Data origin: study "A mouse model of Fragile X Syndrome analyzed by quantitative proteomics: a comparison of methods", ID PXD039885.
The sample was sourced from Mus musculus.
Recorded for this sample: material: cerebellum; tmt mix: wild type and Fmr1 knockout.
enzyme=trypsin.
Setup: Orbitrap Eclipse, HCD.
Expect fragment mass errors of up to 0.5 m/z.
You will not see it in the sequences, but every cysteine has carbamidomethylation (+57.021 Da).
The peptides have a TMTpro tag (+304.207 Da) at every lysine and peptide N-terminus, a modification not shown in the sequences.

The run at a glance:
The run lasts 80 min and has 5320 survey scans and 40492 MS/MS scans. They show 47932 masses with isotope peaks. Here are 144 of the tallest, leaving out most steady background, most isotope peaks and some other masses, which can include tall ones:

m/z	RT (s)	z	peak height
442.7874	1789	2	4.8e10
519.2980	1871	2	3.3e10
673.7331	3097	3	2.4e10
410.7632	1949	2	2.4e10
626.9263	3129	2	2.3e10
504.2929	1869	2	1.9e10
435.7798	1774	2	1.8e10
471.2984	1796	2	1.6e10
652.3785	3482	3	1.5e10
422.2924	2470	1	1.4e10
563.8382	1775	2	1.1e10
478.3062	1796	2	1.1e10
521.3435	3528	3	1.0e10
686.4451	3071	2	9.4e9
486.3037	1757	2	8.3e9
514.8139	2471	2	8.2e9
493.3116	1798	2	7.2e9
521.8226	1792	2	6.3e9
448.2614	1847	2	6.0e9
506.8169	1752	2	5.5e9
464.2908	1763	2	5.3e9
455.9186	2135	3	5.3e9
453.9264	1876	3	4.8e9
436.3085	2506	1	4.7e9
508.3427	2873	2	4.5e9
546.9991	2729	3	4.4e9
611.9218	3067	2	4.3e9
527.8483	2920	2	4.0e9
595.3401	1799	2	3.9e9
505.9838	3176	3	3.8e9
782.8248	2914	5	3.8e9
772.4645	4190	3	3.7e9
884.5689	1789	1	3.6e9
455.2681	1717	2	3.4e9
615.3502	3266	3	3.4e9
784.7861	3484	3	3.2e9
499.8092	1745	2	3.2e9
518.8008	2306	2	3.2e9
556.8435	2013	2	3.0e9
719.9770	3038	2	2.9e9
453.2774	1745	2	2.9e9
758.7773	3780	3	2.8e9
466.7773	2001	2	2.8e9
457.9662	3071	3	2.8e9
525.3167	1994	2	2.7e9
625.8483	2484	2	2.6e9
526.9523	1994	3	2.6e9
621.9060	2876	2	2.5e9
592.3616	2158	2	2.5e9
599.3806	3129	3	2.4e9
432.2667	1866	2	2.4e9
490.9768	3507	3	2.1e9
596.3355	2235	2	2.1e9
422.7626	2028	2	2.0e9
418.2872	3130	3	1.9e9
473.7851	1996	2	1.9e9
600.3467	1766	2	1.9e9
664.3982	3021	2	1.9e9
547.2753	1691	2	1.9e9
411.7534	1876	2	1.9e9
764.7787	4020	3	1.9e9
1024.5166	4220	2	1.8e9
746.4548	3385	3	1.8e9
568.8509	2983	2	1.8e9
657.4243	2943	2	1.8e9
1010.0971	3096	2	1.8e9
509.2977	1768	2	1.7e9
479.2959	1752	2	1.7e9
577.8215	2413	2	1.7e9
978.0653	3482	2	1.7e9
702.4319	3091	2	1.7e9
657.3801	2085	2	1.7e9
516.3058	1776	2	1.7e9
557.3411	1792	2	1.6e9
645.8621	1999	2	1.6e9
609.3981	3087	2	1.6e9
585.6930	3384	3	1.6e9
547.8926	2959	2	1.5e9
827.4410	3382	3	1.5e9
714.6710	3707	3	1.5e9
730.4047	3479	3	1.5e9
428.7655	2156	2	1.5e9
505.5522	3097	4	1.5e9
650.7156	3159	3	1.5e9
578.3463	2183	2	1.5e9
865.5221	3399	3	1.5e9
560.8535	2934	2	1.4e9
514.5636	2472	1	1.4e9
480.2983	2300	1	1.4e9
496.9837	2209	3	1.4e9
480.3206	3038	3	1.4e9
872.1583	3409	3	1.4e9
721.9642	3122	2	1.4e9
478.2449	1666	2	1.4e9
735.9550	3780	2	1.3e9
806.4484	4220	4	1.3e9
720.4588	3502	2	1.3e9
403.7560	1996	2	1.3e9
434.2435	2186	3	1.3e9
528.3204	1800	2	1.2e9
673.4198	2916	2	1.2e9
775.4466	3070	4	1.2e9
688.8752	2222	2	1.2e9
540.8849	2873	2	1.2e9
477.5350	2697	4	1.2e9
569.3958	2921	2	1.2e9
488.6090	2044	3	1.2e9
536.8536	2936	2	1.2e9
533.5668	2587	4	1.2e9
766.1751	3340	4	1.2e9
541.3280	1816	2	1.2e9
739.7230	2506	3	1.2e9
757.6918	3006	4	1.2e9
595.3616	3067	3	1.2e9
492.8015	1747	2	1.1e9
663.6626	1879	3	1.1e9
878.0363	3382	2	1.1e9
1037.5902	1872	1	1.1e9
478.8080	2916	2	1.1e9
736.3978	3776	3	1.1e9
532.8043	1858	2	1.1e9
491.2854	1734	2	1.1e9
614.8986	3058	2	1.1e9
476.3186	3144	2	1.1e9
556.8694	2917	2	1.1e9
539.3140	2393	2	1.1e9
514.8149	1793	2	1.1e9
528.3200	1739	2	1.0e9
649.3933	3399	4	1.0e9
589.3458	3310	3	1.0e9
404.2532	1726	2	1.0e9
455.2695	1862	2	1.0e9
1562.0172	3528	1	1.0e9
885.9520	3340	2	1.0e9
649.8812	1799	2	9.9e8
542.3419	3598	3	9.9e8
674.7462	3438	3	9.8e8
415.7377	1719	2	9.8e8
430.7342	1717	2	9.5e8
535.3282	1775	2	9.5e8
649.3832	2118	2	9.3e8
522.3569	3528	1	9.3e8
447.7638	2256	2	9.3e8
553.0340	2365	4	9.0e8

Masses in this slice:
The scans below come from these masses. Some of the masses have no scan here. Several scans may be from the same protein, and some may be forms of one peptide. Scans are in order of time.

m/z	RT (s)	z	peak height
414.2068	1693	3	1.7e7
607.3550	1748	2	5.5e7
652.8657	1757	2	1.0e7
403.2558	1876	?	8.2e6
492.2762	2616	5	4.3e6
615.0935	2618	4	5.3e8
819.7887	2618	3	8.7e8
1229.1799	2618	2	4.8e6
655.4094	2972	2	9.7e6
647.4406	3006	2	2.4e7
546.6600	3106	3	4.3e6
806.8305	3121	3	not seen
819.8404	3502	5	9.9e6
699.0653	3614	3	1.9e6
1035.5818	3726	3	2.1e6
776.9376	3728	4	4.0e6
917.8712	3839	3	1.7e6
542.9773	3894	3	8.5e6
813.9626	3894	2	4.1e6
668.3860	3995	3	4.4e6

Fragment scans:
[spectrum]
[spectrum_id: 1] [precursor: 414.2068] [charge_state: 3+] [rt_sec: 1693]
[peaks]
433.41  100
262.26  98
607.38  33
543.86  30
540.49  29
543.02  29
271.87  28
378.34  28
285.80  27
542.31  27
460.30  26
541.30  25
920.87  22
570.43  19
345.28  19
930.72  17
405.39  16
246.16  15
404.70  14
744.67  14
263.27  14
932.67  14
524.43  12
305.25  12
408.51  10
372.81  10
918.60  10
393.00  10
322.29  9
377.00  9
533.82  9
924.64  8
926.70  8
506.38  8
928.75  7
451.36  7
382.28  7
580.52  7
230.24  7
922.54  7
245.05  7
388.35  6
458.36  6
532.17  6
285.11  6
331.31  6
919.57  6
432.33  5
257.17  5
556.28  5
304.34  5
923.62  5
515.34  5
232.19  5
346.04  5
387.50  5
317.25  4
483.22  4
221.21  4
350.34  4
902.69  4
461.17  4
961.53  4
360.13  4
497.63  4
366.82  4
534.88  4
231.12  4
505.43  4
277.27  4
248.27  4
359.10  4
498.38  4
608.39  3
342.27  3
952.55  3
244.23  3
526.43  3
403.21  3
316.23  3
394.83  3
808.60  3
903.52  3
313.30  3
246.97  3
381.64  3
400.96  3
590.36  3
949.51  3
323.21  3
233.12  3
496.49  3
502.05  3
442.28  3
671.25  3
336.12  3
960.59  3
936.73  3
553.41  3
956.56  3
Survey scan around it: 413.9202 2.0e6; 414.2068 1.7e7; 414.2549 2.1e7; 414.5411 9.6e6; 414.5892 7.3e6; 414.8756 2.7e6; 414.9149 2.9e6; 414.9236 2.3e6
Marked peaks:
* 262.26 = y2 +SR
* 524.43 = y4 +M[Oxidation]D
* 404.70 = y6^2 +HF
* 433.41 = b1 +Q
* 570.43 = b2 +H
* 285.80 = b2^2
* 533.82 = b6^2
* 542.31 = a2
* 408.51 = p-18^3
Matches: {"QHFM[Oxidation]DSR": "firm"}

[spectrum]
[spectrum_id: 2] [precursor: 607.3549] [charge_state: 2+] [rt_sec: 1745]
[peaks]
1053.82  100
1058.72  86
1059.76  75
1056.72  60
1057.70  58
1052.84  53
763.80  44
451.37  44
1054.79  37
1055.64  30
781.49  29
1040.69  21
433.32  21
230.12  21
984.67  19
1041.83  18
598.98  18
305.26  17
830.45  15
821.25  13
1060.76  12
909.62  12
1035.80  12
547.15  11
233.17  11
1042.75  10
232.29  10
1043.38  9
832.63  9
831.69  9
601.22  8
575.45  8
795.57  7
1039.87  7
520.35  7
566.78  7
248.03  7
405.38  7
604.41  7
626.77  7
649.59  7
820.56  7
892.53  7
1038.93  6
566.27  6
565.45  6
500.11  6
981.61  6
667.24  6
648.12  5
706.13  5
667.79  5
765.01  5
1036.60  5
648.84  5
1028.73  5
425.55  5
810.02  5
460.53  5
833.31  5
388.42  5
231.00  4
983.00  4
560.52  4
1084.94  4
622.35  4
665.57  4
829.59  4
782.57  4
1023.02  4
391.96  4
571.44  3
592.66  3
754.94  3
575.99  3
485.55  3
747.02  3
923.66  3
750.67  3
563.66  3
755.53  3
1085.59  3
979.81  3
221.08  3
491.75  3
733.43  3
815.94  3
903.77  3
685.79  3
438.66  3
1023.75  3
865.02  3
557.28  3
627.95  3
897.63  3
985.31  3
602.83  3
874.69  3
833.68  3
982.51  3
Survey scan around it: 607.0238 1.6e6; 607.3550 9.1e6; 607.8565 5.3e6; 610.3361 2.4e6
Marked peaks:
* 451.37 = y1 +K
* 565.45 = y3 +GG
* 781.49 = y5 +SE
* 433.32 = b2 +GA
* 520.35 = b3 +S
* 405.38 = a2
* 782.57 = y5 iso1
Matches: {"GASEGGK": "fair"}

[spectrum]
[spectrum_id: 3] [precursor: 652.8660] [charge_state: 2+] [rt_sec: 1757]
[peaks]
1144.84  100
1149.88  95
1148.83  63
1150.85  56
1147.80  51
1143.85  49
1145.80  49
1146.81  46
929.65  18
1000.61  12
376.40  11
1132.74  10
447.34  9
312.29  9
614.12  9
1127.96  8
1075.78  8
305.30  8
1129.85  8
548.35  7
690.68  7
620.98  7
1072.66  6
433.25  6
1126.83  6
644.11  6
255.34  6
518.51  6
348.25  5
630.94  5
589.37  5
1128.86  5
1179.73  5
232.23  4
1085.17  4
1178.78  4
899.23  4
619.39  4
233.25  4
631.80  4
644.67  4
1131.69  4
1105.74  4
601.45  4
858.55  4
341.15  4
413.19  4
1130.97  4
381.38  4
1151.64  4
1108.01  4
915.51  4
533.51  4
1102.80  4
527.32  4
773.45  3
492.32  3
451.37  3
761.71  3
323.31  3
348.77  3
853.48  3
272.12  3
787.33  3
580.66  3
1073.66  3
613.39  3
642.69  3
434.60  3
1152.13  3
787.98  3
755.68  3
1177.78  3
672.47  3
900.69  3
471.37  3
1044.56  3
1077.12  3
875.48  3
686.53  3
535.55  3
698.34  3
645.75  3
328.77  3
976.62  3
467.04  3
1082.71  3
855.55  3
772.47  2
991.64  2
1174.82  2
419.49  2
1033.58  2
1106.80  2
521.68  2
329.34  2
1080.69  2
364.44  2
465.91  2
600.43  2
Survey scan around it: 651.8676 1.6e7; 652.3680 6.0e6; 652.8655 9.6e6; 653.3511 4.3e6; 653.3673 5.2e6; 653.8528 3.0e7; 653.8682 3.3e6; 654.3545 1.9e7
Marked peaks:
* 329.34 = y3 +GPR
* 686.53 = y7
* 929.65 = y10 +AAT
* 376.40 = b1 +A
* 447.34 = b2 +A
* 518.51 = b3 +A
* 619.39 = b4 +T
* 690.68 = b5 +A
* 761.71 = b6 +A
* 875.48 = b7 +N
* 976.62 = b8 +T
* 1033.58 = b9 +G
* 312.29 = y3-17
* 601.45 = b4-18
* 672.47 = b5-18
* 419.49 = a2
Matches: {"AAATAANTGPR": "good"}

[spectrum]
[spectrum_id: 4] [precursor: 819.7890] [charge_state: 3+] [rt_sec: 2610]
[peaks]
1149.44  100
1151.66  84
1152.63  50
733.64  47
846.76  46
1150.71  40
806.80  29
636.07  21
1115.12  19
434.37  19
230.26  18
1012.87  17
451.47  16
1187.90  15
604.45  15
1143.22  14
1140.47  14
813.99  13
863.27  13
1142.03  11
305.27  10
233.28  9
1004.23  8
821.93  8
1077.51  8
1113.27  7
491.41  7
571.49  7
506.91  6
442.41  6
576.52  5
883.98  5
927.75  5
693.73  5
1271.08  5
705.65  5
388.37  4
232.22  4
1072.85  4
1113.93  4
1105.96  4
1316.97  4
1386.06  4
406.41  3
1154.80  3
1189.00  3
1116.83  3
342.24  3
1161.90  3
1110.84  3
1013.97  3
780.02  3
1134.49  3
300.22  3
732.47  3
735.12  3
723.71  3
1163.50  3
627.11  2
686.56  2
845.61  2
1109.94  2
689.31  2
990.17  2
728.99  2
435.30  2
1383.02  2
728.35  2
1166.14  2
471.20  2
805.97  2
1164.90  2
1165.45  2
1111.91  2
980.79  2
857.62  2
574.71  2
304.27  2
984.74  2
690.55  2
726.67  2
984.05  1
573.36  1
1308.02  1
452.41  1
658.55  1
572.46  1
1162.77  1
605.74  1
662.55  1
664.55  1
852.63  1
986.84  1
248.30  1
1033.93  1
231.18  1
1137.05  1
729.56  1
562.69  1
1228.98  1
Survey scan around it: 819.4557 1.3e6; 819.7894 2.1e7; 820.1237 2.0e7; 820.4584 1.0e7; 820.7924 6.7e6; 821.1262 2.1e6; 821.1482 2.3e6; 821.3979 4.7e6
Marked peaks:
* 451.47 = y1 +K
* 883.98 = y2 +K
* 1142.03 = y4 +EE
* 1271.08 = y5 +E
* 636.07 = y5^2
* 1386.06 = y6 +D
* 693.73 = y6^2
* 806.80 = y8^2 +PE
* 863.27 = y9^2 +L
* 927.75 = y10^2 +E
* 434.37 = b1 +E
* 491.41 = b2 +G
* 604.45 = b3 +L
* 733.64 = b4 +E
* 846.76 = b5 +L
* 1072.85 = b7 +PE
* 1187.90 = b8 +D
* 1316.97 = b9 +E
* 723.71 = b10^2 +E
* 406.41 = a1
* 576.52 = a3
* 705.65 = a4
* 1012.87 = y3 or y12^2
* 813.99 = p-18^3
* 435.30 = b1 iso1
* 452.41 = y1 iso1
* 1189.00 = b8 iso1
Matches: {"EGLELPEDEEEKK": "firm"}

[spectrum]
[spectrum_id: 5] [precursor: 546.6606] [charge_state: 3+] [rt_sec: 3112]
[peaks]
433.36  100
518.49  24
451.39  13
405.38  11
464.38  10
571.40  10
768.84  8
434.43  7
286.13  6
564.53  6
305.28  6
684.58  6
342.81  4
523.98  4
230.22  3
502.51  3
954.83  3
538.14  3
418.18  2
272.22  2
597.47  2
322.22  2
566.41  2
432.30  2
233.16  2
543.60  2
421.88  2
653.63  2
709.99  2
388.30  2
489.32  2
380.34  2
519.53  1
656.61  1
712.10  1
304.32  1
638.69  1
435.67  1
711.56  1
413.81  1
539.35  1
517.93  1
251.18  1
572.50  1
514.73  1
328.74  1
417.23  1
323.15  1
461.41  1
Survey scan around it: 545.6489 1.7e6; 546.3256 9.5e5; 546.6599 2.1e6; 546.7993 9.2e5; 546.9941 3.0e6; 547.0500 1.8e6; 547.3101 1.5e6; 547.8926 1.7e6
Marked peaks:
* 451.39 = y1 +K
* 564.53 = y2 +I
* 768.84 = y4 +GF
* 954.83 = y5 +W
* 571.40 = b2 +EH
* 684.58 = b3 +L
* 342.81 = b3^2
* 464.38 = b5^2 +WG
* 538.14 = b6^2 +F
* 433.36 = y1-18
* 572.50 = b2 iso1
Matches: {"EHLWGFIK": "firm"}

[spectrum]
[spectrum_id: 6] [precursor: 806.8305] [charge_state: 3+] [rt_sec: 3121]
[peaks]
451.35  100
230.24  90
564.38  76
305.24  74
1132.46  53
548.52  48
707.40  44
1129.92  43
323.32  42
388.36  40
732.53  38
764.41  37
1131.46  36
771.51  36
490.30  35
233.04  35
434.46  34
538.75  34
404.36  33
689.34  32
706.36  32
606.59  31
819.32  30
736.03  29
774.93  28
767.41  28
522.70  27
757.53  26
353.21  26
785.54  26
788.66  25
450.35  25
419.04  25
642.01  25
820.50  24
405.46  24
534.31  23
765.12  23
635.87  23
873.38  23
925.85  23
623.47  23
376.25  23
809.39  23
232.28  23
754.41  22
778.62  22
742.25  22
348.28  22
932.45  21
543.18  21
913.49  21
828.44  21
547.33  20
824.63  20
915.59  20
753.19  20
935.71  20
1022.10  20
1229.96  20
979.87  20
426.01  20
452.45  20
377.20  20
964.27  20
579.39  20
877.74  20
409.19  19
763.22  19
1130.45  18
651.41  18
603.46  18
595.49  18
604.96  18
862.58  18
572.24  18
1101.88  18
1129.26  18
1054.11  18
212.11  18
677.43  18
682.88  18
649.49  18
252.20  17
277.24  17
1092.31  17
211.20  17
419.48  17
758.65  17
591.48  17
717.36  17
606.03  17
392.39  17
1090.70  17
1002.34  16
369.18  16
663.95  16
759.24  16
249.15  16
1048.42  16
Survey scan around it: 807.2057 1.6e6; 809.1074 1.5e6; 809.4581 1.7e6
Marked peaks:
* 451.35 = y1 +K
* 564.38 = y2 +L
* 677.43 = y3 +I
* 764.41 = y4 +S
* 877.74 = y5 +I
* 547.33 = b2 +EL
* 490.30 = b3^2 +K
* 538.75 = b4^2 +P
* 736.03 = b8^2
* 771.51 = b9^2 +A
* 452.45 = y1 iso1
Matches: {"ELKPYGSSAISILK": "firm"}

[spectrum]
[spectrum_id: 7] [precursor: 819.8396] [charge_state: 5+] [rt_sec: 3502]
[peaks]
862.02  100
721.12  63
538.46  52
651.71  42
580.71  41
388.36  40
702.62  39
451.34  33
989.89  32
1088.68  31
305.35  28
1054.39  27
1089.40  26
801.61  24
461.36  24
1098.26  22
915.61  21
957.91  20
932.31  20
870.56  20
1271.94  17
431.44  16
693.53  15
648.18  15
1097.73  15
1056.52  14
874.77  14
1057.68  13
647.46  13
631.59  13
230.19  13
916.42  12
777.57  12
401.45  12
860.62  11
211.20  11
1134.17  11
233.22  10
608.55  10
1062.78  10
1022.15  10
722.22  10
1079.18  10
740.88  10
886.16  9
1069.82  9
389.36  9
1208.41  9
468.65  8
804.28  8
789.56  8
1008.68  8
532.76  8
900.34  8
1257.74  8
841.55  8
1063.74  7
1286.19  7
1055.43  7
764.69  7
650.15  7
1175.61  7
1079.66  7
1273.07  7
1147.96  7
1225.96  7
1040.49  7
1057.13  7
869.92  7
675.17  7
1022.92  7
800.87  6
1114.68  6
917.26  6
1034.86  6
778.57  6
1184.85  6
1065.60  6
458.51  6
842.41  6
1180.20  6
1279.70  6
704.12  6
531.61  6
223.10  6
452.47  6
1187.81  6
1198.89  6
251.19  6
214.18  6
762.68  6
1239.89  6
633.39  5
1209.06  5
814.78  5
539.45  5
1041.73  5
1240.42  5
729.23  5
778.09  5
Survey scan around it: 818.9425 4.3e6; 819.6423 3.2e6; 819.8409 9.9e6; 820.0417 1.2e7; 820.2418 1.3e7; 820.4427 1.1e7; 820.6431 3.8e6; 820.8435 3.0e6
Marked peaks:
* 451.34 = y1 +K
* 538.46 = y2 +S
* 651.71 = y3 +I
* 764.69 = y4 +I
* 862.02 = y5 +P
* 431.44 = y5^2
* 721.12 = y7^2 +FK
* 631.59 = b2 +YY
* 702.62 = b3 +A
* 801.61 = b4 +V
* 915.61 = b5 +N
* 1062.78 = b6 +F
* 580.71 = b7^2 +P
* 789.56 = b10^2 +M[Oxidation]RD
* 874.77 = b12^2 +GI
* 932.31 = b13^2 +D
* 989.89 = b14^2 +D
* 1054.39 = b15^2 +E
* 1097.73 = b16^2 +S
* 1271.94 = b19^2 +YGQ
* 1079.18 = b22^3 +IFK
* 1088.68 = b16-18^2
* 452.47 = y1 iso1
* 539.45 = y2 iso1
* 916.42 = b5 iso1
* 1063.74 = b6 iso1
Matches: {"YYAVNFPM[Oxidation]RDGIDDESYGQIFKPIISK": "firm"}

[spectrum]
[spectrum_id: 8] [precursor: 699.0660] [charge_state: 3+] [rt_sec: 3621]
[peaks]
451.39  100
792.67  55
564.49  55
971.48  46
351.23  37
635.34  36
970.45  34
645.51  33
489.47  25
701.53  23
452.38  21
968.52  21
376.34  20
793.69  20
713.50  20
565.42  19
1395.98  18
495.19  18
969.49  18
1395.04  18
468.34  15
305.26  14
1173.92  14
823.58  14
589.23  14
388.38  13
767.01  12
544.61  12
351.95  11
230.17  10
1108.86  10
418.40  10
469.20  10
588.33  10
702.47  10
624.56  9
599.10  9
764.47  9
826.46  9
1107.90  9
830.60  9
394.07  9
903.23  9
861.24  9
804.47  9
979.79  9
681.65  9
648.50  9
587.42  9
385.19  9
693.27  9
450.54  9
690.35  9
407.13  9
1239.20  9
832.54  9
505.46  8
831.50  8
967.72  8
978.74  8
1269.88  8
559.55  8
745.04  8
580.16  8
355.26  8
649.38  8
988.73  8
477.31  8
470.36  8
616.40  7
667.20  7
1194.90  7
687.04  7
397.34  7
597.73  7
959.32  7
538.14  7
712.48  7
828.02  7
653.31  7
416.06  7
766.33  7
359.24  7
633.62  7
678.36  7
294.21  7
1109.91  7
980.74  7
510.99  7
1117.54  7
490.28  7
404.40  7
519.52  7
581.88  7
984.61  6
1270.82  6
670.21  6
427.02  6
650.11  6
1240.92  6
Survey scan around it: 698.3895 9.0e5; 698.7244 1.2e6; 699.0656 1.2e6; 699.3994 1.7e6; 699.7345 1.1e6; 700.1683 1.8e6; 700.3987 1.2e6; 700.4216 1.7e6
Marked peaks:
* 451.39 = y1 +K
* 564.49 = y2 +L
* 701.53 = y3 +H
* 351.23 = y3^2
* 830.60 = y4 +E
* 416.06 = y4^2
* 988.73 = y6 +SA
* 495.19 = y6^2
* 559.55 = y7^2 +E
* 376.34 = b1 +A
* 489.47 = b2 +L
* 645.51 = b4 +VG
* 792.67 = b5 +F
* 978.74 = b6 +W
* 633.62 = b9^2 +ESA
* 624.56 = b9-18^2
* 693.27 = p-18^3
* 452.38 = y1 iso1
* 490.28 = b2 iso1
* 565.42 = y2 iso1
* 702.47 = y3 iso1
* 793.69 = b5 iso1
Matches: {"ALVGFWESAEHLK": "firm"}

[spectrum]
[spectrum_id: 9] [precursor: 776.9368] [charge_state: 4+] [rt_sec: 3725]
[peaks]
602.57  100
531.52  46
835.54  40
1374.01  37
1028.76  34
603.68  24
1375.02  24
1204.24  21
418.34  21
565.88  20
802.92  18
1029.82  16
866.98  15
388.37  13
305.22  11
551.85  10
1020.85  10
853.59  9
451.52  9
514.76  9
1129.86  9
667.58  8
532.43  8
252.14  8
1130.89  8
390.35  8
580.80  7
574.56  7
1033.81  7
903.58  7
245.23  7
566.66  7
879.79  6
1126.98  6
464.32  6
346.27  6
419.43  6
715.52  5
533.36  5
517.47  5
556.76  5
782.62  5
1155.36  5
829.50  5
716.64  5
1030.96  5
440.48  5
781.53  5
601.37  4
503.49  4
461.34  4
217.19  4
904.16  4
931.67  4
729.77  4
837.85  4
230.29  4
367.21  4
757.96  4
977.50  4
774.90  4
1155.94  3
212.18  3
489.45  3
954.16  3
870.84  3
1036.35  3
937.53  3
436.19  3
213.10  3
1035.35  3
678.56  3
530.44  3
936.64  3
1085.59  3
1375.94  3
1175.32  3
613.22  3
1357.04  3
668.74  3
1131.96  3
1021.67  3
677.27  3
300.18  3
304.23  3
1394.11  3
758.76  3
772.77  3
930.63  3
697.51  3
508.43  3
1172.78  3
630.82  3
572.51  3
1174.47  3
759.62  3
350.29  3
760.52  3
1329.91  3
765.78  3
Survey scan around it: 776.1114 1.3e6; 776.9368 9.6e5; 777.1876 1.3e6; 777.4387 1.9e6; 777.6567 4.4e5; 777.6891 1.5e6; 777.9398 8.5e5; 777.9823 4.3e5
Marked peaks:
* 304.23 = y2 +ER
* 531.52 = y4 +NI
* 602.57 = y5 +A
* 715.52 = y6 +L
* 931.67 = y8 +ES
* 1028.76 = y9 +P
* 1129.86 = y10 +T
* 1374.01 = y12 +PF
* 1020.85 = y15^2 +SFK
* 1126.98 = y17^2 +PD
* 1155.36 = y18^2 +G
* 835.54 = y20^3 +PP
* 418.34 = b1 +L
* 866.98 = b11^2
* 802.92 = y19^3 or y7
* 419.43 = b1 iso1
* 532.43 = y4 iso1
* 603.68 = y5 iso1
* 1029.82 = y9 iso1
* 1130.89 = y10 iso1
* 1375.02 = y12 iso1
Matches: {"LLAPPGPDSFKPFTPESLANIER": "firm"}

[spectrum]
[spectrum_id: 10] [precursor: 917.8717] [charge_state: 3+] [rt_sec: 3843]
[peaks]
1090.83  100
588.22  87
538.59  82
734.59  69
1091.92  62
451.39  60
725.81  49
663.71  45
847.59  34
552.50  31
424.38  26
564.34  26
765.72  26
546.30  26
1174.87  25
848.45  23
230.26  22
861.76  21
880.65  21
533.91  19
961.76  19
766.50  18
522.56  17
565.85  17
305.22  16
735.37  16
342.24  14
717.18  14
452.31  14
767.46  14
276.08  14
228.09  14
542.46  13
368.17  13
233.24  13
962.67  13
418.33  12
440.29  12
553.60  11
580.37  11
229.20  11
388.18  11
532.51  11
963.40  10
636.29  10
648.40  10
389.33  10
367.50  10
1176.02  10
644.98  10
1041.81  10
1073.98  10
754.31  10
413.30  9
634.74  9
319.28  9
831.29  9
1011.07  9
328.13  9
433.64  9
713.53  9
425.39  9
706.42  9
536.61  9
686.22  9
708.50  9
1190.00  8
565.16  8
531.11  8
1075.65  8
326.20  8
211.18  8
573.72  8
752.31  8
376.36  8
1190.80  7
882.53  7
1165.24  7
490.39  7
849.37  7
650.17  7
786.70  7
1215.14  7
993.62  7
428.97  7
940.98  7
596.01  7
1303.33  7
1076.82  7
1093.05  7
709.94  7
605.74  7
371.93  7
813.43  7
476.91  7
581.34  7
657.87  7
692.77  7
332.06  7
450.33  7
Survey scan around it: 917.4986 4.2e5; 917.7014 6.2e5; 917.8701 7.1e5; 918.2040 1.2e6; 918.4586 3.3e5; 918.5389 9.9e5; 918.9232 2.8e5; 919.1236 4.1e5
Marked peaks:
* 451.39 = y1 +K
* 552.50 = y2 +T
* 708.50 = y4 +GV
* 765.72 = y5 +G
* 880.65 = y6 +D
* 993.62 = y7 +I
* 1090.83 = y8 +P
* 1190.00 = y9 +V
* 564.34 = b3 +STA
* 663.71 = b4 +V
* 734.59 = b5 +A
* 847.59 = b6 +L
* 961.76 = b7 +N
* 1075.65 = b8 +N
* 538.59 = b8^2
* 1174.87 = b9 +V
* 588.22 = b9^2
* 725.81 = y11^2 or b11^2
* 452.31 = y1 iso1
* 553.60 = y2 iso1
* 565.16 = b3 iso1
* 848.45 = b6 iso1
* 962.67 = b7 iso1
* 1091.92 = y8 iso1
* 1176.02 = b9 iso1
Matches: {"STAVALNNVQFLVPIDGGVTK": "firm"}

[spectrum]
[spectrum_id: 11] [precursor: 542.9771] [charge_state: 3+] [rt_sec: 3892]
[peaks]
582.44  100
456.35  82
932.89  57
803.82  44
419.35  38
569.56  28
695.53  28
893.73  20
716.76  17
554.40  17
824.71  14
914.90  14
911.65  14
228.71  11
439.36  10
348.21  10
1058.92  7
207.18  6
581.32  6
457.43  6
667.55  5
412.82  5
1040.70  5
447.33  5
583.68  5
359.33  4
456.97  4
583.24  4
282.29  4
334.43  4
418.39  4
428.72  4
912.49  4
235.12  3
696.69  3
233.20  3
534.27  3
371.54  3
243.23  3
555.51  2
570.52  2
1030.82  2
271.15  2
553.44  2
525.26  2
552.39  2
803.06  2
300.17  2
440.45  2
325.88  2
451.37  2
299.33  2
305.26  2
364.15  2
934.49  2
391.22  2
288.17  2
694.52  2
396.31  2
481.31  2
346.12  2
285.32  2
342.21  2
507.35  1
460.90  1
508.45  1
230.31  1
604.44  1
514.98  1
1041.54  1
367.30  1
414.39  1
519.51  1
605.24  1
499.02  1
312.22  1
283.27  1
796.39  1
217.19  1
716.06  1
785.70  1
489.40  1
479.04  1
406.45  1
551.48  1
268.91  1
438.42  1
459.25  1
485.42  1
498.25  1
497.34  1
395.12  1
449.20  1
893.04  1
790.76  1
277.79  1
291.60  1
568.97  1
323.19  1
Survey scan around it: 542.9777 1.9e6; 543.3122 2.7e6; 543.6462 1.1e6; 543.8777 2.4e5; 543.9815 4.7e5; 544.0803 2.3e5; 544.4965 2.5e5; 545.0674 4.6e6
Marked peaks:
* 359.33 = y3 +ALR
* 228.71 = y4^2 +P
* 569.56 = y5 +L
* 716.76 = y6 +F
* 803.82 = y7 +S
* 932.89 = y8 +E
* 419.35 = b1 +N
* 582.44 = b2 +Y
* 695.53 = b3 +I
* 824.71 = b4 +E
* 911.65 = b5 +S
* 439.36 = y4-17
* 893.73 = b5-18
* 1040.70 = b6-18
* 554.40 = a2
* 667.55 = a3
* 456.35 = y4 or b5^2
* 440.45 = y4-17 iso1
* 570.52 = y5 iso1
* 583.24 = b2 iso1
* 696.69 = b3 iso1
* 912.49 = b5 iso1
* 1041.54 = b6-18 iso1
Matches: {"NYIESFLPALR": "firm"}

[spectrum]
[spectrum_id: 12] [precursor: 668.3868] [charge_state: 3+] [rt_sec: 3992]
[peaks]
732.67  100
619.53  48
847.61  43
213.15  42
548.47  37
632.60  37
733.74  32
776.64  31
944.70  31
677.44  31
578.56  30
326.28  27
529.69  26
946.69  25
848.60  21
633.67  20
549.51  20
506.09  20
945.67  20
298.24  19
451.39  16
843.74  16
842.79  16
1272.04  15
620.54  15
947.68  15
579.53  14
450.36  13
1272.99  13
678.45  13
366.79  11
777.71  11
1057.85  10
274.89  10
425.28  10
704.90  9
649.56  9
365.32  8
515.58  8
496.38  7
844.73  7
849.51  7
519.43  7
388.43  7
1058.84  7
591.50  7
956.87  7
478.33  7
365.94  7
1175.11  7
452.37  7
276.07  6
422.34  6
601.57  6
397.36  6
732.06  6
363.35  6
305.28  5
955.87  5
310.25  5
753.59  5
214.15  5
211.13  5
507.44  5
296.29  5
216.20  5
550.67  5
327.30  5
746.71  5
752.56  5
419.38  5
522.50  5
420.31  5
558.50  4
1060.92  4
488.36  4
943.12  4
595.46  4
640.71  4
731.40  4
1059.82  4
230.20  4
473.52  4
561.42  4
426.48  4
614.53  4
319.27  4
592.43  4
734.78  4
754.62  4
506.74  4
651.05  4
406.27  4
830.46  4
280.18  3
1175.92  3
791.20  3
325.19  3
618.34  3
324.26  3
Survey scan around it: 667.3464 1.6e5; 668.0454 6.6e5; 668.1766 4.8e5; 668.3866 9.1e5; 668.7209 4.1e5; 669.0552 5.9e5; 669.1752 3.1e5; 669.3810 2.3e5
Marked peaks:
* 363.35 = y3 +SRT
* 450.36 = y4 +S
* 578.56 = y5 +Q
* 677.44 = y6 +V
* 776.64 = y7 +V
* 847.61 = y8 +A
* 946.69 = y9 +V
* 1272.04 = y12 +PDI
* 419.38 = b1 +N
* 619.53 = b3 +SL
* 732.67 = b4 +L
* 944.70 = b6 +PD
* 1057.85 = b7 +I
* 591.50 = a3
* 579.53 = y5 iso1
* 620.54 = b3 iso1
* 678.45 = y6 iso1
* 733.74 = b4 iso1
* 848.60 = y8 iso1
* 945.67 = b6 iso1
* 947.68 = y9 iso1
* 1058.84 = b7 iso1
* 1272.99 = y12 iso1
Matches: {"NSLLPDIVAVVQSSRT": "firm"}

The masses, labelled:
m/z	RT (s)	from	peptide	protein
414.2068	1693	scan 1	QHFM[Oxidation]DSR	Rhot1
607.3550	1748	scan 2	GASEGGK (uncertain)	Ankrd11, if the peptide is right
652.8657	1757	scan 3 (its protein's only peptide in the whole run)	AAATAANTGPR	Cep170b (rests on one peptide)
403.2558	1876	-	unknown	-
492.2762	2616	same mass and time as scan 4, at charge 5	EGLELPEDEEEKK	Hsp90ab1 (or a close relative)
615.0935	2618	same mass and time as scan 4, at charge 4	EGLELPEDEEEKK	Hsp90ab1 (or a close relative)
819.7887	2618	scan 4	EGLELPEDEEEKK	Hsp90ab1 (or a close relative)
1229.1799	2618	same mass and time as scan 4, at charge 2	EGLELPEDEEEKK	Hsp90ab1 (or a close relative)
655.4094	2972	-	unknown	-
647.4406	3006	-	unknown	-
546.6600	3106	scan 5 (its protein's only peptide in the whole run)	EHLWGFIK	Ppm1d (rests on one peptide)
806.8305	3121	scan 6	ELKPYGSSAISILK	Ankrd11
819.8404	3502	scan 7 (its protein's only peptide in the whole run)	YYAVNFPM[Oxidation]RDGIDDESYGQIFKPIISK	Hdac2 (rests on one peptide)
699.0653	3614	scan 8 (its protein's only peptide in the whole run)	ALVGFWESAEHLK	Snx25 (rests on one peptide)
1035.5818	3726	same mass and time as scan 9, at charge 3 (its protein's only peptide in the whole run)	LLAPPGPDSFKPFTPESLANIER	Scn8a (rests on one peptide)
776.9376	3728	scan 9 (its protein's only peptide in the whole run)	LLAPPGPDSFKPFTPESLANIER	Scn8a (rests on one peptide)
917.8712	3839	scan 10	STAVALNNVQFLVPIDGGVTK	Sgip1
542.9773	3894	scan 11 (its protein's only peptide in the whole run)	NYIESFLPALR	Eefsec (rests on one peptide)
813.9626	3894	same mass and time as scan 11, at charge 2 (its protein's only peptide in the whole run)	NYIESFLPALR	Eefsec (rests on one peptide)
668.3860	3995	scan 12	NSLLPDIVAVVQSSRT	Ntpcr